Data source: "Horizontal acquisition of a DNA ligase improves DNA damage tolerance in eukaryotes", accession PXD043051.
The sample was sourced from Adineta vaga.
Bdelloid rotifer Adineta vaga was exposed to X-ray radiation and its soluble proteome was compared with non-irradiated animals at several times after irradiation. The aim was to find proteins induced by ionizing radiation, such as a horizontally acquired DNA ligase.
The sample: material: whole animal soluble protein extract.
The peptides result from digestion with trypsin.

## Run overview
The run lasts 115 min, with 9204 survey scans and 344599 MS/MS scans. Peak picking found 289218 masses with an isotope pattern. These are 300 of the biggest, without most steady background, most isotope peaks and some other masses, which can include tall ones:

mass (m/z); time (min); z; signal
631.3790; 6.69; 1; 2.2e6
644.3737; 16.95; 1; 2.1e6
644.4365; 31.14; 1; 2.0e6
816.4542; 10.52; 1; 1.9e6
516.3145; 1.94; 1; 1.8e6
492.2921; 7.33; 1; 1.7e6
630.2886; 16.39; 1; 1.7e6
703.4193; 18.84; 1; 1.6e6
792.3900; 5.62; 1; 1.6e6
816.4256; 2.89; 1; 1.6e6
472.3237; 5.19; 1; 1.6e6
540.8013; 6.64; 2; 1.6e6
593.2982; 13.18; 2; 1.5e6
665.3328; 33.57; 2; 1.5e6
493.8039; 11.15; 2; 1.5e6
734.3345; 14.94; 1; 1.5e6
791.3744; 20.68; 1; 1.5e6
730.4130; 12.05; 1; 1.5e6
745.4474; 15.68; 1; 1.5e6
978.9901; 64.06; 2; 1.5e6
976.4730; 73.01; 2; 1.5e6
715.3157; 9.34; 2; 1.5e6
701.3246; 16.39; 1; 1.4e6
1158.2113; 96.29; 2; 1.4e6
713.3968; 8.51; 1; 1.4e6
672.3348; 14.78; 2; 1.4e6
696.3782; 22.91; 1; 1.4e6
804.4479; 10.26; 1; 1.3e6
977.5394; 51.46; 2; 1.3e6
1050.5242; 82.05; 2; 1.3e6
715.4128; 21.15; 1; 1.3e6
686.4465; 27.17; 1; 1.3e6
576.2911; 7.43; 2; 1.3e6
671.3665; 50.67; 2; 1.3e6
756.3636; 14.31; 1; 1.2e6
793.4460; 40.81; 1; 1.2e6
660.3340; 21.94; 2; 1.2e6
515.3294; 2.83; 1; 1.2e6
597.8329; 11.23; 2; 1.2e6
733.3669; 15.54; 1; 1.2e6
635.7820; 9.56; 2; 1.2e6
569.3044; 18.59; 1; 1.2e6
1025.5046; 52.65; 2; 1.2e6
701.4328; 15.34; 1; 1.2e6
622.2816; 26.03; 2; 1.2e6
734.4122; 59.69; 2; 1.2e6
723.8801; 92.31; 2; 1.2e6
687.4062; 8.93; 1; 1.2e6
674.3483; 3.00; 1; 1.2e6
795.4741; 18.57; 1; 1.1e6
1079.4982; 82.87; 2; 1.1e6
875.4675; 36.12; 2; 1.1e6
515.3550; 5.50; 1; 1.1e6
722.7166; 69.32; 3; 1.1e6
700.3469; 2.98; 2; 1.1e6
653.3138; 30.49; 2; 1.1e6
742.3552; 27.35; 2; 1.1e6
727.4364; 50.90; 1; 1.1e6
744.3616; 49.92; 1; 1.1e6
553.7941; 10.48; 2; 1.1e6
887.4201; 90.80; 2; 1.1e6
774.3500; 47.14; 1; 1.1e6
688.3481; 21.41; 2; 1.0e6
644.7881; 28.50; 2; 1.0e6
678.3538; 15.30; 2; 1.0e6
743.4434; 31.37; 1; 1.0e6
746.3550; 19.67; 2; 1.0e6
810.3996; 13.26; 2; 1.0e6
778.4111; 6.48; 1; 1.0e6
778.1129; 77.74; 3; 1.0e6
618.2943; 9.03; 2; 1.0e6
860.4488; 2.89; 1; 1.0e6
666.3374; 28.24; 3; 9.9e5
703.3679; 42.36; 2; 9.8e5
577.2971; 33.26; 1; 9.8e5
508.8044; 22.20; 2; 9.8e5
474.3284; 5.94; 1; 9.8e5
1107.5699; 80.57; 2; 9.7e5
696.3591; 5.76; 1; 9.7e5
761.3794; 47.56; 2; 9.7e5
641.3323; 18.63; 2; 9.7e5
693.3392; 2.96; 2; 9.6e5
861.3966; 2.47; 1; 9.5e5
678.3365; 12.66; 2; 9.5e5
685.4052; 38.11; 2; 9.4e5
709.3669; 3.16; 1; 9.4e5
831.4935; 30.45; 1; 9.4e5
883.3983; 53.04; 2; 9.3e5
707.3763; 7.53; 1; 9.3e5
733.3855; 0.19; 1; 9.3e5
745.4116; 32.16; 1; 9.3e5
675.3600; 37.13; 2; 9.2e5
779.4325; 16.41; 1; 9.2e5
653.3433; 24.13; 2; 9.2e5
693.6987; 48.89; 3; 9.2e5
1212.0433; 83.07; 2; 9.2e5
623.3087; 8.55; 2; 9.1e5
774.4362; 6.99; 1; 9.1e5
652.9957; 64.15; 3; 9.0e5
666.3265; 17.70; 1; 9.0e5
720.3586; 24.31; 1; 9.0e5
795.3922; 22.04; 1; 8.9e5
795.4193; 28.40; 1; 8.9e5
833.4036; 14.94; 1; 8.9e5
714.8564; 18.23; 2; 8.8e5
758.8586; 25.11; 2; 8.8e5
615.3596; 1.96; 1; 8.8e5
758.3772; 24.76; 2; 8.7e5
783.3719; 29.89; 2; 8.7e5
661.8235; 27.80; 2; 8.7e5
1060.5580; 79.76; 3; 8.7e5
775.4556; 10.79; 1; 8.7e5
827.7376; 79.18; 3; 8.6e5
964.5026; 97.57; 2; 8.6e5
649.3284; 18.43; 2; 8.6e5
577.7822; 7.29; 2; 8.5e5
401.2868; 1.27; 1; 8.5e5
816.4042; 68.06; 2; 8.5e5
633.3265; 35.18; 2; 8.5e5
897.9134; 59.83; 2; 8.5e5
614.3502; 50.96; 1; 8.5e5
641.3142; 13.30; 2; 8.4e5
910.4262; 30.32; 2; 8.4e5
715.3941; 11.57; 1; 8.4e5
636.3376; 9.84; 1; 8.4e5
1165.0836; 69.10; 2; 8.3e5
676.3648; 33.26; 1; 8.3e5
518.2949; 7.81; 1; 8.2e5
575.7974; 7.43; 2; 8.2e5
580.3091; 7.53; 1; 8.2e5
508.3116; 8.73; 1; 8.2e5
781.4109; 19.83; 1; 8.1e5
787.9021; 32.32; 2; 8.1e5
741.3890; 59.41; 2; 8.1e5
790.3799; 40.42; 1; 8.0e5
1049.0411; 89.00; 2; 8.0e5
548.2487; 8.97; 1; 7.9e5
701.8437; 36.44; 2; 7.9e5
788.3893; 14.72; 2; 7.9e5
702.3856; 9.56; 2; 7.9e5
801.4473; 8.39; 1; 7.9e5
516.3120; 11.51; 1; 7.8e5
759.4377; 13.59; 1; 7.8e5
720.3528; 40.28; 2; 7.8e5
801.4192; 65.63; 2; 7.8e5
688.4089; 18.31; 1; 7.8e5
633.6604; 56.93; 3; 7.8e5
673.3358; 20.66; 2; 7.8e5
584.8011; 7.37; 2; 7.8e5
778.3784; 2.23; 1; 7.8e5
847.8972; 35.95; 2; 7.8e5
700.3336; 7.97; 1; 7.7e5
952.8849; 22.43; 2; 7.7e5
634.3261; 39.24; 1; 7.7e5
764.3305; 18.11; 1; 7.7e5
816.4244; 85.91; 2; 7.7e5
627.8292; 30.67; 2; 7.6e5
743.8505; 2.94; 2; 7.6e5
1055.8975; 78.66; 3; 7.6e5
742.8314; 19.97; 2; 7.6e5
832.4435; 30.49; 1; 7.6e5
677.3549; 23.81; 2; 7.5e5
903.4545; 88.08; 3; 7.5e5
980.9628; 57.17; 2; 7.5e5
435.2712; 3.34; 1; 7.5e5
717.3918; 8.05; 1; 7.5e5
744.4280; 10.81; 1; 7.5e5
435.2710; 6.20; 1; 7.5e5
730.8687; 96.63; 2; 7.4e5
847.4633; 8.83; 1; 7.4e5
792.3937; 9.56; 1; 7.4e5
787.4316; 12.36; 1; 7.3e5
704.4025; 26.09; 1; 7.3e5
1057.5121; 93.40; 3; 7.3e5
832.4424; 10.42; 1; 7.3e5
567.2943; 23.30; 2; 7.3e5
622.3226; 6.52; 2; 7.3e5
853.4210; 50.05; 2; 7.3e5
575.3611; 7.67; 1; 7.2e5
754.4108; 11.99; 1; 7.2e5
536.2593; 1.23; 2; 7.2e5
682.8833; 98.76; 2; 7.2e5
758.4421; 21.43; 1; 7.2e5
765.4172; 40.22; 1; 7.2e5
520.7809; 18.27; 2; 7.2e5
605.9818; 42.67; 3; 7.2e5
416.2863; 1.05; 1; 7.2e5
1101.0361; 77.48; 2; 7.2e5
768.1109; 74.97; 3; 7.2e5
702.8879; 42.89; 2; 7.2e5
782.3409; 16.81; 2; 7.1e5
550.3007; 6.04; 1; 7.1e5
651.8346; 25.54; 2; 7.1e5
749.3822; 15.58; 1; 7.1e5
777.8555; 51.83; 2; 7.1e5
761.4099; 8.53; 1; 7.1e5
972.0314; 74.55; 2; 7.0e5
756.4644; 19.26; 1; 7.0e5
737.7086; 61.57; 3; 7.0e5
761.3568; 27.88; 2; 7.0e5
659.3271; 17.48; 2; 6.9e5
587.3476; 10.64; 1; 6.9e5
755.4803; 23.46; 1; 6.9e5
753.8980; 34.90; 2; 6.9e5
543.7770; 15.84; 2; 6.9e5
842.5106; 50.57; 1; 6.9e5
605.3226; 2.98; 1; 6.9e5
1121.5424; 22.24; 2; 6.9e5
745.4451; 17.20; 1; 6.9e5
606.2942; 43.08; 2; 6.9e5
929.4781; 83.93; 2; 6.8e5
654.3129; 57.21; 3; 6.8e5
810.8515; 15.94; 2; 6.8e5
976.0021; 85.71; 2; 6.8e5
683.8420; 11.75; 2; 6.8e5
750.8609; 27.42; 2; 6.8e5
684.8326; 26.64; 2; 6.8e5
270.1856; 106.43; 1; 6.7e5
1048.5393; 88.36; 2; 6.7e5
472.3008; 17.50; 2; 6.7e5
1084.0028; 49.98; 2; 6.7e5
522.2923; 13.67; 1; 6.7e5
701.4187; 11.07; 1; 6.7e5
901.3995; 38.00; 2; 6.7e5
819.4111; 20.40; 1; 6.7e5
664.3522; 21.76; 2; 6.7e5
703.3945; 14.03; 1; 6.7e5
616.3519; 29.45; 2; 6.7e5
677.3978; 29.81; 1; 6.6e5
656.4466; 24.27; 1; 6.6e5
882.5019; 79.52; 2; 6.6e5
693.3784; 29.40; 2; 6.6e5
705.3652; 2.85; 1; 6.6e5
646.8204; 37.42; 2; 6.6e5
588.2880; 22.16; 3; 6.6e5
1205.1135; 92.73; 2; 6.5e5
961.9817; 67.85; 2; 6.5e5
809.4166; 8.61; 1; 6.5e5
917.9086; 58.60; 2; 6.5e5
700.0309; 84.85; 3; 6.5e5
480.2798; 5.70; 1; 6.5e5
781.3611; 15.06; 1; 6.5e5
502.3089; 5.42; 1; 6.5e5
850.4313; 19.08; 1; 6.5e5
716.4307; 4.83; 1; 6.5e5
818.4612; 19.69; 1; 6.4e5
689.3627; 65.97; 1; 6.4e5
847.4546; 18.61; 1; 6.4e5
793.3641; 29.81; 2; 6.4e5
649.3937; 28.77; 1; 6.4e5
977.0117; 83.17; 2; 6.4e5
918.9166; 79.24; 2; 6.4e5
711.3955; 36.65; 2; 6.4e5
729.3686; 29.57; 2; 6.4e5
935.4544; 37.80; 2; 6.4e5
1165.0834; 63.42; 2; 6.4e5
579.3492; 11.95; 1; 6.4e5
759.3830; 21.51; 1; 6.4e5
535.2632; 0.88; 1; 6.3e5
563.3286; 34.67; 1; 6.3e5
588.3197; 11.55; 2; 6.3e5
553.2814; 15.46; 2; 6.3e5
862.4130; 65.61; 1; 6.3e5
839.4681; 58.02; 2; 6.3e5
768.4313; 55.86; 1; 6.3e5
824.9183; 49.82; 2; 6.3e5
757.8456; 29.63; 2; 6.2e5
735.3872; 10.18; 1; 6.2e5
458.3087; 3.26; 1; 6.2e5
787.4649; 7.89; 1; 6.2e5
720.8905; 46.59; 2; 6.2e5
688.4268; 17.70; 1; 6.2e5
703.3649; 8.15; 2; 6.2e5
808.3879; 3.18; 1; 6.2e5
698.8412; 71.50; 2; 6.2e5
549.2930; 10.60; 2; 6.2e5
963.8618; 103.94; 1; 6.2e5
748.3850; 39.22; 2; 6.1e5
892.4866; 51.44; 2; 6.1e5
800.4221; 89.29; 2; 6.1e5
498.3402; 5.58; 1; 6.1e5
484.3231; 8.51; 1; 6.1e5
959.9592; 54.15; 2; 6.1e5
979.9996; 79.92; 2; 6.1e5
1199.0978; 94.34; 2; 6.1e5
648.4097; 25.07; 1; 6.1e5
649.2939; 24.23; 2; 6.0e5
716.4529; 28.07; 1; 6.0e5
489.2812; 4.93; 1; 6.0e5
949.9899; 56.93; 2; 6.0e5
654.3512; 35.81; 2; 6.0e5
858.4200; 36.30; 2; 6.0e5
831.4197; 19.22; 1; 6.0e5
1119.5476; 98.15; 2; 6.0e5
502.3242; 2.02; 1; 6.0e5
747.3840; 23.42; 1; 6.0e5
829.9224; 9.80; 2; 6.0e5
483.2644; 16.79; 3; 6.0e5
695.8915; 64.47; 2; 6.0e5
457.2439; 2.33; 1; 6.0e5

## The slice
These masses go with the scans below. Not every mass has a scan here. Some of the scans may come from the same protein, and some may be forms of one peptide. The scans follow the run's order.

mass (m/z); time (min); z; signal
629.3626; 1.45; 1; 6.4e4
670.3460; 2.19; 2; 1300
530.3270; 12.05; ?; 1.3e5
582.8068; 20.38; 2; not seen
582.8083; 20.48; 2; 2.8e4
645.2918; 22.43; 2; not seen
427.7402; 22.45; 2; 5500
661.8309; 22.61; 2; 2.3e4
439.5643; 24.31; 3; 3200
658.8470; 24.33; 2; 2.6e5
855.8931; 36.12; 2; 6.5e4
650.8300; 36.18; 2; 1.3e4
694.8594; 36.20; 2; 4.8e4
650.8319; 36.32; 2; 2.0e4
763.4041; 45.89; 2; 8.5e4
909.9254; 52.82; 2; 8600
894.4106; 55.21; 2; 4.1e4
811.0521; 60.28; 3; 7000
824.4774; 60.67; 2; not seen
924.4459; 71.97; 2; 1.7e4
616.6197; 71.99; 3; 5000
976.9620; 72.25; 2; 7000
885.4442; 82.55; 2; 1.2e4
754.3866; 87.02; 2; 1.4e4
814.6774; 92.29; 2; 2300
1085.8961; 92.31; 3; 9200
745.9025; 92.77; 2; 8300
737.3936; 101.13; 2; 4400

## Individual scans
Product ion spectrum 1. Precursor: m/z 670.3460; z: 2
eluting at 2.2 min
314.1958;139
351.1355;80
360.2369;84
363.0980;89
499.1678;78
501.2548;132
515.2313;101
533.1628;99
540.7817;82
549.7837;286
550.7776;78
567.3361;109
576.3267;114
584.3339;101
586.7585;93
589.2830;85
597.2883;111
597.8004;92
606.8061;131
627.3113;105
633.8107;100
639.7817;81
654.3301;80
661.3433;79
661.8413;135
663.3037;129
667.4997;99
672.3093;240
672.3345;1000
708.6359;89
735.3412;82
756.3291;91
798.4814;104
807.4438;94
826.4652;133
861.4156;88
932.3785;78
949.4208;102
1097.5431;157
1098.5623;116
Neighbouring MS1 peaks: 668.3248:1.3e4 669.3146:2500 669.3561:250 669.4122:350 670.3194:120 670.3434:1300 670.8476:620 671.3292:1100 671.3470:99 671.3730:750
Proposed sequence: no reliable match

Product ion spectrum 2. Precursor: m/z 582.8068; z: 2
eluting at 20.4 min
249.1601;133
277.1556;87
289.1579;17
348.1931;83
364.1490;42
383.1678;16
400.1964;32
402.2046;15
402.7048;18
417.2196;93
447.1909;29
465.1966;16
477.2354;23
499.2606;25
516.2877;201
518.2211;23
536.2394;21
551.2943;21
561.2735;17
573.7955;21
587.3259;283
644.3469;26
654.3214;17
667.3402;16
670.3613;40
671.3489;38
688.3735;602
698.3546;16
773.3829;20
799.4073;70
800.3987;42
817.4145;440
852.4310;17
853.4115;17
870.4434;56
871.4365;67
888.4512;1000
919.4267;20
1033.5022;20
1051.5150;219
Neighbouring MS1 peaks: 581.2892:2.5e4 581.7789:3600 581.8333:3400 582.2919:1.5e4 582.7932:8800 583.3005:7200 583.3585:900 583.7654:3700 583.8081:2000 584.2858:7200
Proposed sequence: IYAETAVQNR (prob. 99%)
From: Uncharacterized protein (XAT740_LOCUS19827, A0A814R745, Adineta ricciae)
Annotation:
- 289.16: y2+
- 417.22: y3+
- 516.29: y4+
- 587.33: y5+
- 688.37: y6+
- 817.41: y7+
- 888.45: y8+
- 1051.52: y9+
- 277.16: b2+
- 348.19: b3+
- 477.24: b4+
- 400.20: y3-NH3+
- 499.26: y4-NH3+
- 670.36: y6-H2O+
- 671.35: y6-NH3+
- 799.41: y7-H2O+
- 870.44: y8-H2O+
- 1033.50: y9-H2O+
- 249.16: a2+
- 573.80: precursor-H2O++
- 364.15: int(YAE)
- 465.20: int(YAET)

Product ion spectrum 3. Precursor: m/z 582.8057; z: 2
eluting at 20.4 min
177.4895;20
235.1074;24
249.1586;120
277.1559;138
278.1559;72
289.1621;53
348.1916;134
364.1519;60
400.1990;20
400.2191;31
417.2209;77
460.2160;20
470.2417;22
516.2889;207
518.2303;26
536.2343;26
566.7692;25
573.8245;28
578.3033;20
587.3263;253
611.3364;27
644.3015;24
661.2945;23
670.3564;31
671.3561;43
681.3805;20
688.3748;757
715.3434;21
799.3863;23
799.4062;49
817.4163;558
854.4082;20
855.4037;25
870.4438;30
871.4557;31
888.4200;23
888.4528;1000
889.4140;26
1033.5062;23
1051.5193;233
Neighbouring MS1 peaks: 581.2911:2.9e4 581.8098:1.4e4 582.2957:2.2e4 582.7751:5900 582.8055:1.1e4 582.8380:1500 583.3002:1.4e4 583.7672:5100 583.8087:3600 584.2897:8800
The same precursor as scan 2 and at about the same time. Shared peaks include that scan's y2+, y3+, y4+, y5+, y6+, y7+, y8+ and y9+.
Proposed sequence: IYAETAVQNR (prob. 99%)
From: Uncharacterized protein (XAT740_LOCUS19827, A0A814R745, Adineta ricciae)
Annotation:
- 289.16: y2+
- 417.22: y3+
- 516.29: y4+
- 587.33: y5+
- 688.37: y6+
- 817.42: y7+
- 888.45: y8+
- 1051.52: y9+
- 277.16: b2+
- 348.19: b3+
- 799.41: y7-H2O+
- 870.44: y8-H2O+
- 1033.51: y9-H2O+
- 249.16: a2+
- 235.11: int(YA)
- 364.15: int(YAE)
- 400.22: int(TAVQ)

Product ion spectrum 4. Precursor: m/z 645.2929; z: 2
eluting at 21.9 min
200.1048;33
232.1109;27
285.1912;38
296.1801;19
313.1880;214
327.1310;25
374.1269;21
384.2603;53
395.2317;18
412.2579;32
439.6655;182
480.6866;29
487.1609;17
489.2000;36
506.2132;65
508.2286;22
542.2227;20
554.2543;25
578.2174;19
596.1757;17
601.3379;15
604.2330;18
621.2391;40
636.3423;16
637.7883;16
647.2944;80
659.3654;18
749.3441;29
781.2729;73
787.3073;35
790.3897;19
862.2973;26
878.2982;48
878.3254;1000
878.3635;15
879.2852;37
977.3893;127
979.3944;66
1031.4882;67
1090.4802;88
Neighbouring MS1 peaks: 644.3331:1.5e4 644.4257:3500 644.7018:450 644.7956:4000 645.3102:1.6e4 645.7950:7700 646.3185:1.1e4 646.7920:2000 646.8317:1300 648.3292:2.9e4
Proposed sequence: AQLVPC[Carbamidomethyl]DNC[Carbamidomethyl]GR (prob. 99%)
From: C2HC/C3H-type domain-containing protein (BJG266_LOCUS14622, A0A814F0G9, Adineta steineri)
Annotation:
- 506.21: y4+
- 621.24: y5+
- 781.27: y6+
- 878.33: y7+
- 439.67: y7++
- 977.39: y8+
- 489.20: y8++
- 1090.48: y9+
- 200.10: b2+
- 313.19: b3+
- 412.26: b4+
- 480.69: y8-NH3++
- 395.23: b4-NH3+
- 285.19: a3+
- 384.26: a4+
- 487.16: int(PC[Carbamidomethyl]DN)

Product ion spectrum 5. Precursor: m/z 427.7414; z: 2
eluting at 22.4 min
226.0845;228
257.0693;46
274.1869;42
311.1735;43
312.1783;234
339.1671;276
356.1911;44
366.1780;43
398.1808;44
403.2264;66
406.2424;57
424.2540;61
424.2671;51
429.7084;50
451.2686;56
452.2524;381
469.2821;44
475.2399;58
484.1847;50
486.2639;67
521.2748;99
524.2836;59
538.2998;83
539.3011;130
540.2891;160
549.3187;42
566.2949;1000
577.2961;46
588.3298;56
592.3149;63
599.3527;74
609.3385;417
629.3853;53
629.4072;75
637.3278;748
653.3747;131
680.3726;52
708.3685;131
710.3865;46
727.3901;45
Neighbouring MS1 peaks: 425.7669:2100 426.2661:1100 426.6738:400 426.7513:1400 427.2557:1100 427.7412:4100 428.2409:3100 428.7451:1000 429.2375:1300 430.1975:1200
Proposed sequence: unassigned

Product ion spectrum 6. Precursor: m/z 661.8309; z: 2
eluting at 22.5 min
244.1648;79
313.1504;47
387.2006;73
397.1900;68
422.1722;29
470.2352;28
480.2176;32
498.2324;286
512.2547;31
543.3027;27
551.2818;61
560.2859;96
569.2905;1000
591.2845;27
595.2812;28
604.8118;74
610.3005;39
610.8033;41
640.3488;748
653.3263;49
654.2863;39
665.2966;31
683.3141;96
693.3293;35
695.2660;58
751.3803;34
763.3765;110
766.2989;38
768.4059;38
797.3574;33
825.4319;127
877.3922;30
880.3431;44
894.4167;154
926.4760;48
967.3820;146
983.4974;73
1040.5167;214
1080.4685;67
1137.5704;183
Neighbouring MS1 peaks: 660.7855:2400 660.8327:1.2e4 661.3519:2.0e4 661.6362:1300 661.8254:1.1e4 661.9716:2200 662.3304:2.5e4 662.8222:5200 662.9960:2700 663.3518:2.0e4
Proposed sequence: not identified

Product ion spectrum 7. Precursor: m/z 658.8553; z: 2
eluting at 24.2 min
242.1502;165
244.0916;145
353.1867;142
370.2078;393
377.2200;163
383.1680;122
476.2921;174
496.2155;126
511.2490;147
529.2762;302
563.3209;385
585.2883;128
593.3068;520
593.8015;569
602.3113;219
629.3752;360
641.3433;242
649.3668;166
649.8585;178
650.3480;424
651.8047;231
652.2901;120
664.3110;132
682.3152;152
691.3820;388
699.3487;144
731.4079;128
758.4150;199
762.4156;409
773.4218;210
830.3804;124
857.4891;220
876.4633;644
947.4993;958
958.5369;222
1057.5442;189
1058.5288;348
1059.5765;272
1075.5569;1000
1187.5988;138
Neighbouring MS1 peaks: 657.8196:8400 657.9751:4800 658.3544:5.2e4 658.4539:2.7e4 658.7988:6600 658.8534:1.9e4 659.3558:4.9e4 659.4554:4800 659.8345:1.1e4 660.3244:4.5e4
Proposed sequence: IQQANAQSVMVK (prob. 99%)
From: Uncharacterized protein (XAT740_LOCUS19827, A0A814R745, Adineta ricciae)
Annotation:
- 377.22: y3+
- 476.29: y4+
- 563.32: y5+
- 691.38: y6+
- 762.42: y7+
- 876.46: y8+
- 947.50: y9+
- 1075.56: y10+
- 602.31: y11++
- 242.15: b2+
- 370.21: b3+
- 1057.54: y10-H2O+
- 1058.53: y10-NH3+
- 529.28: y10-H2O++
- 593.31: y11-H2O++
- 593.80: y11-NH3++
- 353.19: b3-NH3+
- 649.86: precursor-H2O++
- 650.35: precursor-NH3++

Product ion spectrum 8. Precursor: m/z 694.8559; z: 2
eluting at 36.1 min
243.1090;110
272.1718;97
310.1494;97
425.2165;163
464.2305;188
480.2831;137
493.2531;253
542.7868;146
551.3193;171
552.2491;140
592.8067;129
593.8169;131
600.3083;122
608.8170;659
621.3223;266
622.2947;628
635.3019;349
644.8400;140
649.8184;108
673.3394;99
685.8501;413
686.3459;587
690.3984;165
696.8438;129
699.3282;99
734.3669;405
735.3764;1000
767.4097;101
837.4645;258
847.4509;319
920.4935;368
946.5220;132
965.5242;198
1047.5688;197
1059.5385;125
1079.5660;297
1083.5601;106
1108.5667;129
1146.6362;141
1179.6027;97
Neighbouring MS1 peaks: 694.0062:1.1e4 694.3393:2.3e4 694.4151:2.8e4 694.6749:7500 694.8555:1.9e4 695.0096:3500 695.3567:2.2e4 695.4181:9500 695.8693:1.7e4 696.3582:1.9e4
Proposed sequence: TAHNQFLIMASR (prob. 99%)
From: Uncharacterized protein (XAT740_LOCUS19827, A0A814R745, Adineta ricciae)
Annotation:
- 464.23: y4+
- 690.40: y6+
- 837.46: y7+
- 965.52: y8+
- 1079.57: y9+
- 608.82: y10++
- 310.15: b3+
- 552.25: b5+
- 699.33: b6+
- 600.31: y10-NH3++
- 685.85: precursor-H2O++
- 686.35: precursor-NH3++
Likely co-fragmented peptide: NQVTVLVGETGSGK (2+, m/z 694.87): b2+ 243.11, y7+ 635.30, y8+ 734.37, y9+ 847.45, y10+ 946.52, y11+ 1047.57, y12+ 1146.64

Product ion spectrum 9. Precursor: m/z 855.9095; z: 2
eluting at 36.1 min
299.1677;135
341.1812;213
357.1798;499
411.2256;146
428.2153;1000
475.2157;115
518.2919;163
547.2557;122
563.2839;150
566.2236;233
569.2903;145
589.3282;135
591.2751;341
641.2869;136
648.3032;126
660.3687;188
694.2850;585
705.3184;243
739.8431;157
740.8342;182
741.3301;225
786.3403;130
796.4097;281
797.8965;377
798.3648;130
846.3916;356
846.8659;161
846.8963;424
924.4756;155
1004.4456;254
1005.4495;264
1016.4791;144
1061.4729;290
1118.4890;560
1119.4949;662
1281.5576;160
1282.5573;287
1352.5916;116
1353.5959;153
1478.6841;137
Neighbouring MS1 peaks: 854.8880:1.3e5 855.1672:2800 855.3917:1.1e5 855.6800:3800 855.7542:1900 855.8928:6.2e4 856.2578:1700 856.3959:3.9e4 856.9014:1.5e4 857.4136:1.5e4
Proposed sequence: DRPWQIQGC[Carbamidomethyl]SAYTK selected as M+1 (prob. 55%)
From: ADP-ribosylation factor-like protein 3 (BJG266_LOCUS9063, A0A813Z440, Adineta steineri), if the peptide is right
Annotation:
- 411.23: y3+
- 569.29: y5+
- 786.34: y7+
- 797.90: y13++
- 796.41: b6+
- 924.48: b7+
- 1281.56: b11-H2O+
- 1282.56: b11-NH3+
- 641.29: b11-H2O++
- 846.39: precursor-H2O++
- 846.90: precursor-NH3++

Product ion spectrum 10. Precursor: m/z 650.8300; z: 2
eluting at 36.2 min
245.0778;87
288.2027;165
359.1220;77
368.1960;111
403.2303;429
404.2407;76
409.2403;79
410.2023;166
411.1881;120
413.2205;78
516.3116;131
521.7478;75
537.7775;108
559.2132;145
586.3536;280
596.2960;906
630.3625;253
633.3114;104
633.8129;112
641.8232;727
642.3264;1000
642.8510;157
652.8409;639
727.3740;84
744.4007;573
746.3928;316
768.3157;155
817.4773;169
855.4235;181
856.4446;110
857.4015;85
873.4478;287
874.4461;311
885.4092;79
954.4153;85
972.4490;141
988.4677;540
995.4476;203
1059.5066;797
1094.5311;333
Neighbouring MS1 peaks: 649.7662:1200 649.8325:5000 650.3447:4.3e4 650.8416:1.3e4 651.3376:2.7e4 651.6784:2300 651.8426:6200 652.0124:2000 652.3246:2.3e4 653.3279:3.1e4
Proposed sequence: QIADENNLDIR (prob. 99%)
From: a variant or close relative of Uncharacterized protein (XAT740_LOCUS19827, A0A814R745, Adineta ricciae)
Annotation:
- 288.20: y2+
- 403.23: y3+
- 516.31: y4+
- 630.36: y5+
- 744.40: y6+
- 873.45: y7+
- 988.47: y8+
- 1059.51: y9+
- 727.37: y6-NH3+
- 855.42: y7-H2O+
- 521.75: y9-NH3++
- 410.20: b4-H2O+
- 411.19: b4-NH3+
- 768.32: b7-NH3+
- 995.45: b9-H2O+
- 641.82: precursor-H2O++
- 245.08: int(DE)
- 359.12: int(DEN)
- 642.33: precursor-H2O++ iso1
- 874.45: y7+ iso1

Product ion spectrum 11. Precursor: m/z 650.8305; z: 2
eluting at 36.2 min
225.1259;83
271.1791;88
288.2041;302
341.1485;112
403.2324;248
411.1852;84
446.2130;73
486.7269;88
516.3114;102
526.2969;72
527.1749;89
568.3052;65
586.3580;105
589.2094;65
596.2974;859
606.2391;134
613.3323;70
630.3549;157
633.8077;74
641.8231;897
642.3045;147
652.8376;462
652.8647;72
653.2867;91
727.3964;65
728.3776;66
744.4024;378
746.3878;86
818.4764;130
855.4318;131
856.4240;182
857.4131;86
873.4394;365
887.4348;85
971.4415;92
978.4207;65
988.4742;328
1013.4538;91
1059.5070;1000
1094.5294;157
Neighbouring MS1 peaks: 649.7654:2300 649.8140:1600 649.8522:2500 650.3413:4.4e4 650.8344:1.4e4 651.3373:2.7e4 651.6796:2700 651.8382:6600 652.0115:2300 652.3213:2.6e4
The same precursor as scan 10 and at about the same time. Shared peaks include that scan's y2+, y3+, y4+, y5+, y6+, y7+, y8+ and y9+.
Proposed sequence: QIADENNLDIR (prob. 99%)
From: a variant or close relative of Uncharacterized protein (XAT740_LOCUS19827, A0A814R745, Adineta ricciae)
Annotation:
- 288.20: y2+
- 403.23: y3+
- 516.31: y4+
- 630.35: y5+
- 744.40: y6+
- 873.44: y7+
- 988.47: y8+
- 1059.51: y9+
- 1013.45: b9+
- 271.18: y2-NH3+
- 613.33: y5-NH3+
- 855.43: y7-H2O+
- 856.42: y7-NH3+
- 971.44: y8-NH3+
- 225.13: b2-NH3+
- 411.19: b4-NH3+
- 653.29: b6-H2O+
- 641.82: precursor-H2O++
- 642.30: precursor-NH3++

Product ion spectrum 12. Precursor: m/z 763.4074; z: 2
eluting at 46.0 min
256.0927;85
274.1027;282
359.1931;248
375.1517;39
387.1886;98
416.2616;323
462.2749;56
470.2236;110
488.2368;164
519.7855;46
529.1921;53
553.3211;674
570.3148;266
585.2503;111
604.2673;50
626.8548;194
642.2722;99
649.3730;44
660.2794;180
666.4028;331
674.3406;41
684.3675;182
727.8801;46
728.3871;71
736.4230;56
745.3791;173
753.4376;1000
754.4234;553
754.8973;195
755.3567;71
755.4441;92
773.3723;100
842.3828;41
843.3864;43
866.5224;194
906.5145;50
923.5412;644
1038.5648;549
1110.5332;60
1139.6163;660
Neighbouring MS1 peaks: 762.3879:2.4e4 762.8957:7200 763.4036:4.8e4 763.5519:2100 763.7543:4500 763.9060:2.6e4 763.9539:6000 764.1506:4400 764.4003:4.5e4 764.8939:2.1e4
Proposed sequence: ASDITDGLSLHQIR (prob. 99%)
From: ADP-ribosylation factor-like protein 3 (BJG266_LOCUS9063, A0A813Z440, Adineta steineri)
Annotation:
- 416.26: y3+
- 553.32: y4+
- 666.40: y5+
- 753.44: y6+
- 866.52: y7+
- 923.54: y8+
- 462.27: y8++
- 1038.56: y9+
- 519.79: y9++
- 1139.62: y10+
- 570.31: y10++
- 626.85: y11++
- 684.37: y12++
- 727.88: y13++
- 274.10: b3+
- 387.19: b4+
- 488.24: b5+
- 660.28: b7+
- 773.37: b8+
- 1110.53: b11+
- 649.37: y5-NH3+
- 906.51: y8-NH3+
- 256.09: b3-H2O+
- 470.22: b5-H2O+
- 585.25: b6-H2O+
- 642.27: b7-H2O+
- 755.36: b8-H2O+
- 842.38: b9-H2O+
- 359.19: a4+
- 754.90: precursor-NH3++
- 728.39: y13++ iso1
- 843.39: b9-H2O+ iso1

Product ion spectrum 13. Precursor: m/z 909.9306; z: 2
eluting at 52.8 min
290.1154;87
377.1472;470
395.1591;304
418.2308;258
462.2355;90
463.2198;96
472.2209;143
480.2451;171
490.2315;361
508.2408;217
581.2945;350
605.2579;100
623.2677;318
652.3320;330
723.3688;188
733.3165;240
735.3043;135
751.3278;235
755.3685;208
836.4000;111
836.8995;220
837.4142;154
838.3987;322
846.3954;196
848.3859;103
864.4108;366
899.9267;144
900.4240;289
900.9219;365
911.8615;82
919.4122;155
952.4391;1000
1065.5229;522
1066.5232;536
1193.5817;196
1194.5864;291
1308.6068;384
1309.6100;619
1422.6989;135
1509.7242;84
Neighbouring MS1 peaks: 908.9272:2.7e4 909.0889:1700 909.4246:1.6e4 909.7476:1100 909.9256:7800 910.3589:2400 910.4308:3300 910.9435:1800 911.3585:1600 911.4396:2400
Proposed sequence: GSYSIDEINDAAYEAAK selected as M+2 (prob. 90%)
From: C2HC/C3H-type domain-containing protein (BJG266_LOCUS14622, A0A814F0G9, Adineta steineri)
Annotation:
- 418.23: y4+
- 581.29: y5+
- 652.33: y6+
- 723.37: y7+
- 838.40: y8+
- 952.44: y9+
- 1065.52: y10+
- 1194.59: y11+
- 1309.61: y12+
- 1422.70: y13+
- 1509.72: y14+
- 755.37: y14++
- 836.90: y15++
- 395.16: b4+
- 508.24: b5+
- 623.27: b6+
- 290.12: b3-H2O+
- 377.15: b4-H2O+
- 490.23: b5-H2O+
- 605.26: b6-H2O+
- 480.25: a5+
- 899.93: precursor-H2O++
- 900.42: precursor-H2O++ iso1
- 900.92: precursor-H2O++ iso2
- 1066.52: y10+ iso1

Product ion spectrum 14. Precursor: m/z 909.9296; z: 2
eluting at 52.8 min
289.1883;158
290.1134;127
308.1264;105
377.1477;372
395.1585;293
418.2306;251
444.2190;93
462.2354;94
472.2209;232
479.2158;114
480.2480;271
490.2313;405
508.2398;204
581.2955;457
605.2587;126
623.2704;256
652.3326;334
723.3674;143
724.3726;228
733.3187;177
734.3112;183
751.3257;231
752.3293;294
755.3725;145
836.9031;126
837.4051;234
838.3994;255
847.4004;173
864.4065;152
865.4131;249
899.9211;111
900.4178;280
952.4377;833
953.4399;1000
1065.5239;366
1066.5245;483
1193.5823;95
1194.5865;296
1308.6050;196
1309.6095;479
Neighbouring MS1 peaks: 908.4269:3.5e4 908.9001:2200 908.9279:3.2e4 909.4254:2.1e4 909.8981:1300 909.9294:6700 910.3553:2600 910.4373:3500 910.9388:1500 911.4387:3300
Proposed sequence: GSYSIDEINDAAYEAAK selected as M+2 (prob. 90%)
From: C2HC/C3H-type domain-containing protein (BJG266_LOCUS14622, A0A814F0G9, Adineta steineri)
Annotation:
- 289.19: y3+
- 418.23: y4+
- 581.30: y5+
- 652.33: y6+
- 723.37: y7+
- 838.40: y8+
- 952.44: y9+
- 1065.52: y10+
- 1309.61: y12+
- 836.90: y15++
- 308.13: b3+
- 395.16: b4+
- 508.24: b5+
- 623.27: b6+
- 290.11: b3-H2O+
- 377.15: b4-H2O+
- 490.23: b5-H2O+
- 605.26: b6-H2O+
- 734.31: b7-H2O+
- 480.25: a5+
- 899.92: precursor-H2O++
- 900.42: precursor-NH3++
- 479.22: int(YSID)
- 724.37: y7+ iso1
- 837.41: y15++ iso1
- 953.44: y9+ iso1
- 1066.52: y10+ iso1

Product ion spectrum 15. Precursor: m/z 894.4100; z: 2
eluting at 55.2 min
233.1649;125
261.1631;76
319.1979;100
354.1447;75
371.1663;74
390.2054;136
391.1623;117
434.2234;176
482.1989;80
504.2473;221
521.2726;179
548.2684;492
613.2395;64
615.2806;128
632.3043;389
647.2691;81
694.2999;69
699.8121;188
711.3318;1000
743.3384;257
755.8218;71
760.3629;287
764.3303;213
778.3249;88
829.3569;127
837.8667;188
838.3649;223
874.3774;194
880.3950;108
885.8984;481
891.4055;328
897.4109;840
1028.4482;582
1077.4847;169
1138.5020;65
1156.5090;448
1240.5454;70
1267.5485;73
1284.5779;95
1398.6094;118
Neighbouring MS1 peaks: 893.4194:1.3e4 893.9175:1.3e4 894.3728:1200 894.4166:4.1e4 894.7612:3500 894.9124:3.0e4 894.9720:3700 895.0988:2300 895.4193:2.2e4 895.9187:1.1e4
Proposed sequence: IFENQQMWYNDATK (prob. 99%)
From: Thioredoxin-like fold domain-containing protein (EDS130_LOCUS2691, A0A814UWQ2, Adineta ricciae)
Annotation:
- 319.20: y3+
- 434.22: y4+
- 548.27: y5+
- 711.33: y6+
- 897.41: y7+
- 1028.45: y8+
- 1156.51: y9+
- 1284.58: y10+
- 1398.61: y11+
- 699.81: y11++
- 764.33: y12++
- 837.87: y13++
- 261.16: b2+
- 390.21: b3+
- 504.25: b4+
- 632.30: b5+
- 760.36: b6+
- 891.41: b7+
- 1077.48: b8+
- 1240.55: b9+
- 694.30: y6-NH3+
- 1138.50: y9-H2O+
- 1267.55: y10-NH3+
- 755.82: y12-NH3++
- 829.36: y13-NH3++
- 615.28: b5-NH3+
- 743.34: b6-NH3+
- 874.38: b7-NH3+
- 233.16: a2+
- 885.90: precursor-NH3++
- 371.17: int(NQQ)
- 391.16: int(FEN)
- 838.36: y13++ iso1

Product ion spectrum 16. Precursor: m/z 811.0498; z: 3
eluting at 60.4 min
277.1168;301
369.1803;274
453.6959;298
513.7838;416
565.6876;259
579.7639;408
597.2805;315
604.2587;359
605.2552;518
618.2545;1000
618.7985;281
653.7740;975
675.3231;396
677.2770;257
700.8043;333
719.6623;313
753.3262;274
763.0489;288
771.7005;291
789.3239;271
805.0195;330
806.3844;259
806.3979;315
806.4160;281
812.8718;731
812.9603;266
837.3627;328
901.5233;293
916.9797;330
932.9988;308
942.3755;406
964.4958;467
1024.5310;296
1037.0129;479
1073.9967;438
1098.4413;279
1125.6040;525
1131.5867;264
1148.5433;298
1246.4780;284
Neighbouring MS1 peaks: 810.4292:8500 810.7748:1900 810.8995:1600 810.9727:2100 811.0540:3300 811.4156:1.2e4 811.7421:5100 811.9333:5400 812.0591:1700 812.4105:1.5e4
Proposed sequence: HFEEFFC[Carbamidomethyl]THAPLIENHFQK (prob. 90%)
From: UDENN FNIP1/2-type domain-containing protein (XAT740_LOCUS4365, A0A813ULV8, Adineta ricciae)
Annotation:
- 1125.60: y9+
- 837.36: b6+
- 1098.44: b8+
- 618.25: b9++
- 653.77: b10++
- 806.38: b13-H2O++

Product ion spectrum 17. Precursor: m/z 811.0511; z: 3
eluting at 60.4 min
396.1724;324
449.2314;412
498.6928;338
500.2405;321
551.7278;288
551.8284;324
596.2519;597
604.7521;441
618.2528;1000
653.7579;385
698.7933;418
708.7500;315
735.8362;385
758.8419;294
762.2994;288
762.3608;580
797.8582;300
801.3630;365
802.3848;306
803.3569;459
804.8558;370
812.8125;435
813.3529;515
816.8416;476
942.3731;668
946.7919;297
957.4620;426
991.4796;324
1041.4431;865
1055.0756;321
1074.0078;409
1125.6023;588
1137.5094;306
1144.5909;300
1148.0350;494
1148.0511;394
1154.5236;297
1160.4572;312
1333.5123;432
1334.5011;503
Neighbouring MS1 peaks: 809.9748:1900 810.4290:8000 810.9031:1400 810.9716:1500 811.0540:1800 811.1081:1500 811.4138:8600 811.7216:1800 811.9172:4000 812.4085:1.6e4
Proposed sequence: HFEEFFC[Carbamidomethyl]THAPLIENHFQK (prob. 90%)
From: UDENN FNIP1/2-type domain-containing protein (XAT740_LOCUS4365, A0A813ULV8, Adineta ricciae)
Annotation:
- 802.38: y6+
- 1125.60: y9+
- 1074.01: y17++
- 618.25: b9++
- 758.84: b12++
- 449.23: y7-H2O++
- 396.17: b3-H2O+

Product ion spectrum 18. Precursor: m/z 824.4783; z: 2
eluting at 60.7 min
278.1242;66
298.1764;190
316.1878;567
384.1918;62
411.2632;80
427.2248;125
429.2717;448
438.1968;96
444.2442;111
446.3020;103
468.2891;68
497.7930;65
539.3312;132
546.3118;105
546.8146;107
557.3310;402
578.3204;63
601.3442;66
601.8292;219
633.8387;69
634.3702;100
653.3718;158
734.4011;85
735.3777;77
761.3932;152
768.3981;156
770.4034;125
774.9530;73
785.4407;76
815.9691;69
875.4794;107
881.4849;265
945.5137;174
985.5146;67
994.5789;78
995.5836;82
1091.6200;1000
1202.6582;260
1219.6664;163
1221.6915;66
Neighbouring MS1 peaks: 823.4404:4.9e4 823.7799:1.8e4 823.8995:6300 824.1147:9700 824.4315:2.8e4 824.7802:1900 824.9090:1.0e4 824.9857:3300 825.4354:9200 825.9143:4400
Proposed sequence: TTLIQPLIDNAHLAK (prob. 99%)
From: UDENN FNIP1/2-type domain-containing protein (XAT740_LOCUS4365, A0A813ULV8, Adineta ricciae)
Annotation:
- 468.29: y4+
- 539.33: y5+
- 653.37: y6+
- 768.40: y7+
- 881.48: y8+
- 994.58: y9+
- 497.79: y9++
- 1091.62: y10+
- 546.31: y10++
- 1219.67: y11+
- 316.19: b3+
- 429.27: b4+
- 557.33: b5+
- 995.58: b9+
- 1202.66: y11-NH3+
- 601.34: y11-H2O++
- 601.83: y11-NH3++
- 298.18: b3-H2O+
- 411.26: b4-H2O+
- 815.97: precursor-NH3++
- 546.81: y10++ iso1

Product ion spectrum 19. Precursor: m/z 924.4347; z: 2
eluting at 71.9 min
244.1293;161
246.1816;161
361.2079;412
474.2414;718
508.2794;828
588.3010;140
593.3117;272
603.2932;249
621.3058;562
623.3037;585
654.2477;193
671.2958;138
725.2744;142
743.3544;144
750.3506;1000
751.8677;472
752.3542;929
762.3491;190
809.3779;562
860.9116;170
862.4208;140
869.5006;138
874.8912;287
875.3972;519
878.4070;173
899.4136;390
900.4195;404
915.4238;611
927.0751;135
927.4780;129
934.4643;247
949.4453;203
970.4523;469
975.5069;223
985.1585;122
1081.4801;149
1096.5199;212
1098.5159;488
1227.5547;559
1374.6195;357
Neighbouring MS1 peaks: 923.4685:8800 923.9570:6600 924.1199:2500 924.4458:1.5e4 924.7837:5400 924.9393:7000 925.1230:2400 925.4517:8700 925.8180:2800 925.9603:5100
Proposed sequence: VMDKFEQAFEDFDVK (prob. 99%)
From: Uncharacterized protein (XAT740_LOCUS19827, A0A814R745, Adineta ricciae)
Annotation:
- 246.18: y2+
- 361.21: y3+
- 508.28: y4+
- 623.30: y5+
- 752.35: y6+
- 899.41: y7+
- 970.45: y8+
- 1098.52: y9+
- 1227.55: y10+
- 1374.62: y11+
- 751.87: y12++
- 809.38: y13++
- 874.89: y14++
- 474.24: b4+
- 621.31: b5+
- 750.35: b6+
- 878.41: b7+
- 949.45: b8+
- 1096.52: b9+
- 1081.48: y9-NH3+
- 743.35: y12-NH3++
- 603.29: b5-H2O+
- 593.31: a5+
- 915.42: precursor-H2O++
- 244.13: int(DK)
- 875.40: y14++ iso1
- 900.42: y7+ iso1

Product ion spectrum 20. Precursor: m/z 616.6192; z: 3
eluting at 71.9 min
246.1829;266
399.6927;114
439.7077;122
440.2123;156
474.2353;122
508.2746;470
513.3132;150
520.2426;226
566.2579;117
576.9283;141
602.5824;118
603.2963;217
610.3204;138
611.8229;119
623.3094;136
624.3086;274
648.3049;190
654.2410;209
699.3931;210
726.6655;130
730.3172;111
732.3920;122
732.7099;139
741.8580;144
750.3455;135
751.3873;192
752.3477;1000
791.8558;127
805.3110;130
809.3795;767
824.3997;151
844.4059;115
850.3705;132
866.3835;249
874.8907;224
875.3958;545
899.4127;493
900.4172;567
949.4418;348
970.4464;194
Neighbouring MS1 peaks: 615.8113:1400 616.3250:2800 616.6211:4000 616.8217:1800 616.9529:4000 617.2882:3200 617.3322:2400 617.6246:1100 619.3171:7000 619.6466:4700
The same neutral mass as scan 19, at another charge and at about the same time. The peaks in common include that scan's y2+, y4+, y5+, y6+, y7+, y8+, y13++ and y14++.
Proposed sequence: VMDKFEQAFEDFDVK (prob. 99%)
From: Uncharacterized protein (XAT740_LOCUS19827, A0A814R745, Adineta ricciae)
Annotation:
- 246.18: y2+
- 508.27: y4+
- 623.31: y5+
- 752.35: y6+
- 899.41: y7+
- 970.45: y8+
- 809.38: y13++
- 874.89: y14++
- 474.24: b4+
- 750.35: b6+
- 439.71: b7++
- 949.44: b8+
- 866.38: y14-NH3++
- 603.30: b5-H2O+
- 520.24: int(DKFE)

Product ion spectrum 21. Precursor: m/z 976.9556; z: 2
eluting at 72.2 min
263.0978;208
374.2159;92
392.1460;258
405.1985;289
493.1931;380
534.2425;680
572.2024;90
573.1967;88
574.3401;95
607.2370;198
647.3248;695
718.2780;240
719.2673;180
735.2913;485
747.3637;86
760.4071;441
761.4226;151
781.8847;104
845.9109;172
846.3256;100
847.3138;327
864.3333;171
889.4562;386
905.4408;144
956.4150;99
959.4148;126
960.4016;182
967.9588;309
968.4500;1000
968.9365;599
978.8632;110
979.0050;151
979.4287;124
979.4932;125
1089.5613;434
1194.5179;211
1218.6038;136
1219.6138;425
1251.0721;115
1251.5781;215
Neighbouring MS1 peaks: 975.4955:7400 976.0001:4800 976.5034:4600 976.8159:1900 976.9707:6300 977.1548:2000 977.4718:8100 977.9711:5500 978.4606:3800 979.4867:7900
Proposed sequence: FDETNQELSELLEEEK (prob. 99%)
From: ADP-ribosylation factor-like protein 3 (BJG266_LOCUS9063, A0A813Z440, Adineta steineri)
Annotation:
- 405.20: y3+
- 534.24: y4+
- 647.32: y5+
- 760.41: y6+
- 889.46: y7+
- 1089.56: y9+
- 1218.60: y10+
- 845.91: y14++
- 263.10: b2+
- 392.15: b3+
- 493.19: b4+
- 607.24: b5+
- 735.29: b6+
- 864.33: b7+
- 718.28: b6-NH3+
- 846.33: b7-H2O+
- 847.31: b7-NH3+
- 959.41: b8-H2O+
- 960.40: b8-NH3+
- 967.96: precursor-H2O++
- 968.45: precursor-NH3++

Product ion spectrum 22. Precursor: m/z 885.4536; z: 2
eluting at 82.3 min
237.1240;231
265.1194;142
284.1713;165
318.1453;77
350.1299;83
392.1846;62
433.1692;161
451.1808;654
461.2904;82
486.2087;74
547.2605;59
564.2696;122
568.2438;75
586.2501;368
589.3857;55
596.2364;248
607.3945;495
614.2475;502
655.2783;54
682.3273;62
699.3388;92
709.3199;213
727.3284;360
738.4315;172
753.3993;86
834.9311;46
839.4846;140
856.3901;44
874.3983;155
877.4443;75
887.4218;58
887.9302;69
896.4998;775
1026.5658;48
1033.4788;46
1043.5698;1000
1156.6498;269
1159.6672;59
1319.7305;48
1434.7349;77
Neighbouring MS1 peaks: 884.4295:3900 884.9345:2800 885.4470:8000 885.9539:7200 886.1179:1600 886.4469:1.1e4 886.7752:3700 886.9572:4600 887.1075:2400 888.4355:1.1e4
Proposed sequence: no peptide assigned

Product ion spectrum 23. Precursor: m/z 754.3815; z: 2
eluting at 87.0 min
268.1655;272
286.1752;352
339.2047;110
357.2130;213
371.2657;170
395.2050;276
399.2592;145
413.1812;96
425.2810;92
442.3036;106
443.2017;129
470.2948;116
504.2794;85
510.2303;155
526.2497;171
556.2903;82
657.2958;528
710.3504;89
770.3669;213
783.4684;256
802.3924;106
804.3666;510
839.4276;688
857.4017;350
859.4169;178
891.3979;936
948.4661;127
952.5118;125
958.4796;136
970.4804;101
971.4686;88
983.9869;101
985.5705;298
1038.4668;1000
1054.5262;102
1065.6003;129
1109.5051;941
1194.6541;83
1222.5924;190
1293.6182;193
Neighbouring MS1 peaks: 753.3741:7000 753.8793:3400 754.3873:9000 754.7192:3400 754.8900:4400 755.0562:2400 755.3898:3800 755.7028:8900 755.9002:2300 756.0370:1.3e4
Proposed sequence: LTALAFSFFDGYR (prob. 99%)
From: Uncharacterized protein (EDS130_LOCUS23134, A0A814TFV2, Adineta ricciae)
Annotation:
- 395.21: y3+
- 510.23: y4+
- 657.30: y5+
- 804.37: y6+
- 891.40: y7+
- 1038.47: y8+
- 1109.51: y9+
- 1222.59: y10+
- 1293.62: y11+
- 286.18: b3+
- 399.26: b4+
- 470.29: b5+
- 268.17: b3-H2O+
- 371.27: a4+
- 442.30: a5+
- 357.21: int(TALA)

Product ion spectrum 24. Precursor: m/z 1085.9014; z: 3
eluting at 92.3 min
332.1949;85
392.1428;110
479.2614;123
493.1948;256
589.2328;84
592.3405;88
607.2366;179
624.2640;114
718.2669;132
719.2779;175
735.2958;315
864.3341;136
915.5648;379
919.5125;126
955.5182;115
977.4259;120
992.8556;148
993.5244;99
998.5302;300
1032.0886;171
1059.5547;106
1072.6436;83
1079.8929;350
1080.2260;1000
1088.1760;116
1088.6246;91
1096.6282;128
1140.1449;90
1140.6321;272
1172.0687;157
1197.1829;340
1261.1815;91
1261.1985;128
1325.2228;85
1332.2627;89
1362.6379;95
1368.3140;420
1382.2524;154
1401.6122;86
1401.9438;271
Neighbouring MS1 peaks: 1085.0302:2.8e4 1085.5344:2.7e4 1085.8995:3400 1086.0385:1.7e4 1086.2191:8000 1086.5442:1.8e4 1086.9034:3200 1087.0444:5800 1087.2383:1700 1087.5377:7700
Proposed sequence: no confident match

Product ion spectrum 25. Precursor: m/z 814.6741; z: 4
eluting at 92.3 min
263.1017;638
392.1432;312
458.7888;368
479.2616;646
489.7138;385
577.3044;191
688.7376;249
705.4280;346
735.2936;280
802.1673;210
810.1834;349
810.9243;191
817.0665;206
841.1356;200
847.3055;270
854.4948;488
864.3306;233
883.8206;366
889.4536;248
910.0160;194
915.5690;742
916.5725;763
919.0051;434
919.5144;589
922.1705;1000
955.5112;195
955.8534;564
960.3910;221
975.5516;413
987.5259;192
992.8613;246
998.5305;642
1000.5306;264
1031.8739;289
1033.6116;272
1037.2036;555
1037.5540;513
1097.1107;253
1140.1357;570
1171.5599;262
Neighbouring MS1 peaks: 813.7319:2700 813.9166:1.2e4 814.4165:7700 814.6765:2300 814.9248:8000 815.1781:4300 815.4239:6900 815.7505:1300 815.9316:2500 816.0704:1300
Proposed sequence: not identified

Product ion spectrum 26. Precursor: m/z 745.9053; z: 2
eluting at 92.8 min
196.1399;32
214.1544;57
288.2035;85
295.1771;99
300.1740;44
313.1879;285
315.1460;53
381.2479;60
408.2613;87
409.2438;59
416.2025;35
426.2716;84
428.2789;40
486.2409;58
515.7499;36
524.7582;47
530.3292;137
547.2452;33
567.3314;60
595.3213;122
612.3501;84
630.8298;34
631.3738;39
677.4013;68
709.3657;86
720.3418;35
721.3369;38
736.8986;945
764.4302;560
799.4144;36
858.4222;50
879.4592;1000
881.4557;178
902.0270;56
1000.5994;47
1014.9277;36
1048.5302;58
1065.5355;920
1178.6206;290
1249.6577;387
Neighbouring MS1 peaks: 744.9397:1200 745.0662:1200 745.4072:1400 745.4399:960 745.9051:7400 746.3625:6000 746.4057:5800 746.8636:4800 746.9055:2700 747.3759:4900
Proposed sequence: QIALWDSFLELR (prob. 99%)
From: Uncharacterized protein (EDS130_LOCUS2508, A0A813PTM9, Adineta ricciae)
Annotation:
- 288.20: y2+
- 530.33: y4+
- 677.40: y5+
- 764.43: y6+
- 879.46: y7+
- 1065.54: y8+
- 1178.62: y9+
- 1249.66: y10+
- 313.19: b3+
- 426.27: b4+
- 612.35: b5+
- 524.76: y8-NH3++
- 295.18: b3-H2O+
- 408.26: b4-H2O+
- 409.24: b4-NH3+
- 595.32: b5-NH3+
- 709.37: b6-H2O+
- 214.15: a2+
- 736.90: precursor-H2O++

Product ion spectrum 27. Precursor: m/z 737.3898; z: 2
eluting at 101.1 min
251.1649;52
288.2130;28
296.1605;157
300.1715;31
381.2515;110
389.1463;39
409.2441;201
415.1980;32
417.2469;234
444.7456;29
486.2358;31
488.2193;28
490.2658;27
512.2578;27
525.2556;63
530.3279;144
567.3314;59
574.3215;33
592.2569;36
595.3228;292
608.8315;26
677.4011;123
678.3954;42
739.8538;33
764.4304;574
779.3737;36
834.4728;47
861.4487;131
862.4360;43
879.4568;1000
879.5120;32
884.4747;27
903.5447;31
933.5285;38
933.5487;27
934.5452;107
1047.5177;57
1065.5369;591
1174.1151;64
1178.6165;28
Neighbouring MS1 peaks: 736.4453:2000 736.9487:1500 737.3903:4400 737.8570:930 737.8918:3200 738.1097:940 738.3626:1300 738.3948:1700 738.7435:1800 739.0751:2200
Relative to scan 26, this peptide measures about 17.03 Da lighter. Recurring here: scan 26's y4+, y5+, y6+, y7+, y8+ and y9+. Moved by the same mass: scan 26's b3+ to 296.16, b4+ to 409.24, b5+ to 595.32.
Proposed sequence: [Gln->pyro-Glu]-QIALWDSFLELR (prob. 99%)
From: Uncharacterized protein (EDS130_LOCUS2508, A0A813PTM9, Adineta ricciae)
Annotation:
- 417.25: y3+
- 530.33: y4+
- 677.40: y5+
- 764.43: y6+
- 879.46: y7+
- 1065.54: y8+
- 1178.62: y9+
- 296.16: b3+
- 409.24: b4+
- 595.32: b5+
- 861.45: y7-H2O+
- 862.44: y7-NH3+
- 1047.52: y8-H2O+
- 779.37: b7-H2O+
- 381.25: a4+
- 567.33: a5+
- 300.17: int(LW)
- 389.15: int(WDS)
- 415.20: int(LWD)
- 486.24: int(ALWD)

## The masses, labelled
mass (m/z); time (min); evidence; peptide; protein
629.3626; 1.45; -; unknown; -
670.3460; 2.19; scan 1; unknown; -
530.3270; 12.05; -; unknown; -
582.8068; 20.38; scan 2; IYAETAVQNR; Uncharacterized protein (A0A814R745)
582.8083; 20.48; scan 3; IYAETAVQNR; Uncharacterized protein (A0A814R745)
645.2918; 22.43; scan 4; AQLVPC[Carbamidomethyl]DNC[Carbamidomethyl]GR; C2HC/C3H-type domain-containing protein (A0A814F0G9)
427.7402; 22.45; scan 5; unknown; -
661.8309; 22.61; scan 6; unknown; -
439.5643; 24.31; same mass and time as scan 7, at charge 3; IQQANAQSVMVK; Uncharacterized protein (A0A814R745)
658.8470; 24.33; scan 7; IQQANAQSVMVK; Uncharacterized protein (A0A814R745)
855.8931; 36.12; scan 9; DRPWQIQGC[Carbamidomethyl]SAYTK selected as M+1 (uncertain); ADP-ribosylation factor-like protein 3 (A0A813Z440), if the peptide is right
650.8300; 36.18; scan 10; QIADENNLDIR; a variant or close relative of Uncharacterized protein (A0A814R745)
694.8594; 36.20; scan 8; TAHNQFLIMASR; Uncharacterized protein (A0A814R745)
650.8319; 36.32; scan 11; QIADENNLDIR; a variant or close relative of Uncharacterized protein (A0A814R745)
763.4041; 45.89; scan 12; ASDITDGLSLHQIR; ADP-ribosylation factor-like protein 3 (A0A813Z440)
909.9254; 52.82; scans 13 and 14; GSYSIDEINDAAYEAAK selected as M+2; C2HC/C3H-type domain-containing protein (A0A814F0G9)
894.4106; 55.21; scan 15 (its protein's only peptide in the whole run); IFENQQMWYNDATK; Thioredoxin-like fold domain-containing protein (A0A814UWQ2) (rests on one peptide)
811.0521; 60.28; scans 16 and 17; HFEEFFC[Carbamidomethyl]THAPLIENHFQK; UDENN FNIP1/2-type domain-containing protein (A0A813ULV8)
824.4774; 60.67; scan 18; TTLIQPLIDNAHLAK; UDENN FNIP1/2-type domain-containing protein (A0A813ULV8)
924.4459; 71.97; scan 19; VMDKFEQAFEDFDVK; Uncharacterized protein (A0A814R745)
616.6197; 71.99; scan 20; VMDKFEQAFEDFDVK; Uncharacterized protein (A0A814R745)
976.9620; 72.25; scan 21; FDETNQELSELLEEEK; ADP-ribosylation factor-like protein 3 (A0A813Z440)
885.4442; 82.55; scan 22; unknown; -
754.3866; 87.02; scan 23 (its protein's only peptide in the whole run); LTALAFSFFDGYR; Uncharacterized protein (A0A814TFV2) (rests on one peptide)
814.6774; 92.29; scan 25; unknown; -
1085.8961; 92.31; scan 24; unknown; -
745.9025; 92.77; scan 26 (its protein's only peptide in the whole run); QIALWDSFLELR; Uncharacterized protein (A0A813PTM9) (rests on one peptide)
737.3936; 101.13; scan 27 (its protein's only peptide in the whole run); [Gln->pyro-Glu]-QIALWDSFLELR; Uncharacterized protein (A0A813PTM9) (rests on one peptide)

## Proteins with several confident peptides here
- Scans 2, 3, 7, 8, 10, 11, 19 and 20: 5 peptides of Uncharacterized protein (XAT740_LOCUS19827, A0A814R745, Adineta ricciae) or of its close relatives.
- Scans 4, 13 and 14: 2 peptides of C2HC/C3H-type domain-containing protein (BJG266_LOCUS14622, A0A814F0G9, Adineta steineri). These scans cover residues 155-182 of its 456 residues.
- Scans 12 and 21: 2 peptides of ADP-ribosylation factor-like protein 3 (BJG266_LOCUS9063, A0A813Z440, Adineta steineri). These scans cover residues 368-383 and 404-417 of its 450 residues. Scan 9 may belong here too.
- Scans 16, 17 and 18: 2 peptides of UDENN FNIP1/2-type domain-containing protein (XAT740_LOCUS4365, A0A813ULV8, Adineta ricciae). These scans cover residues 300-318 and 772-786 of its 921 residues.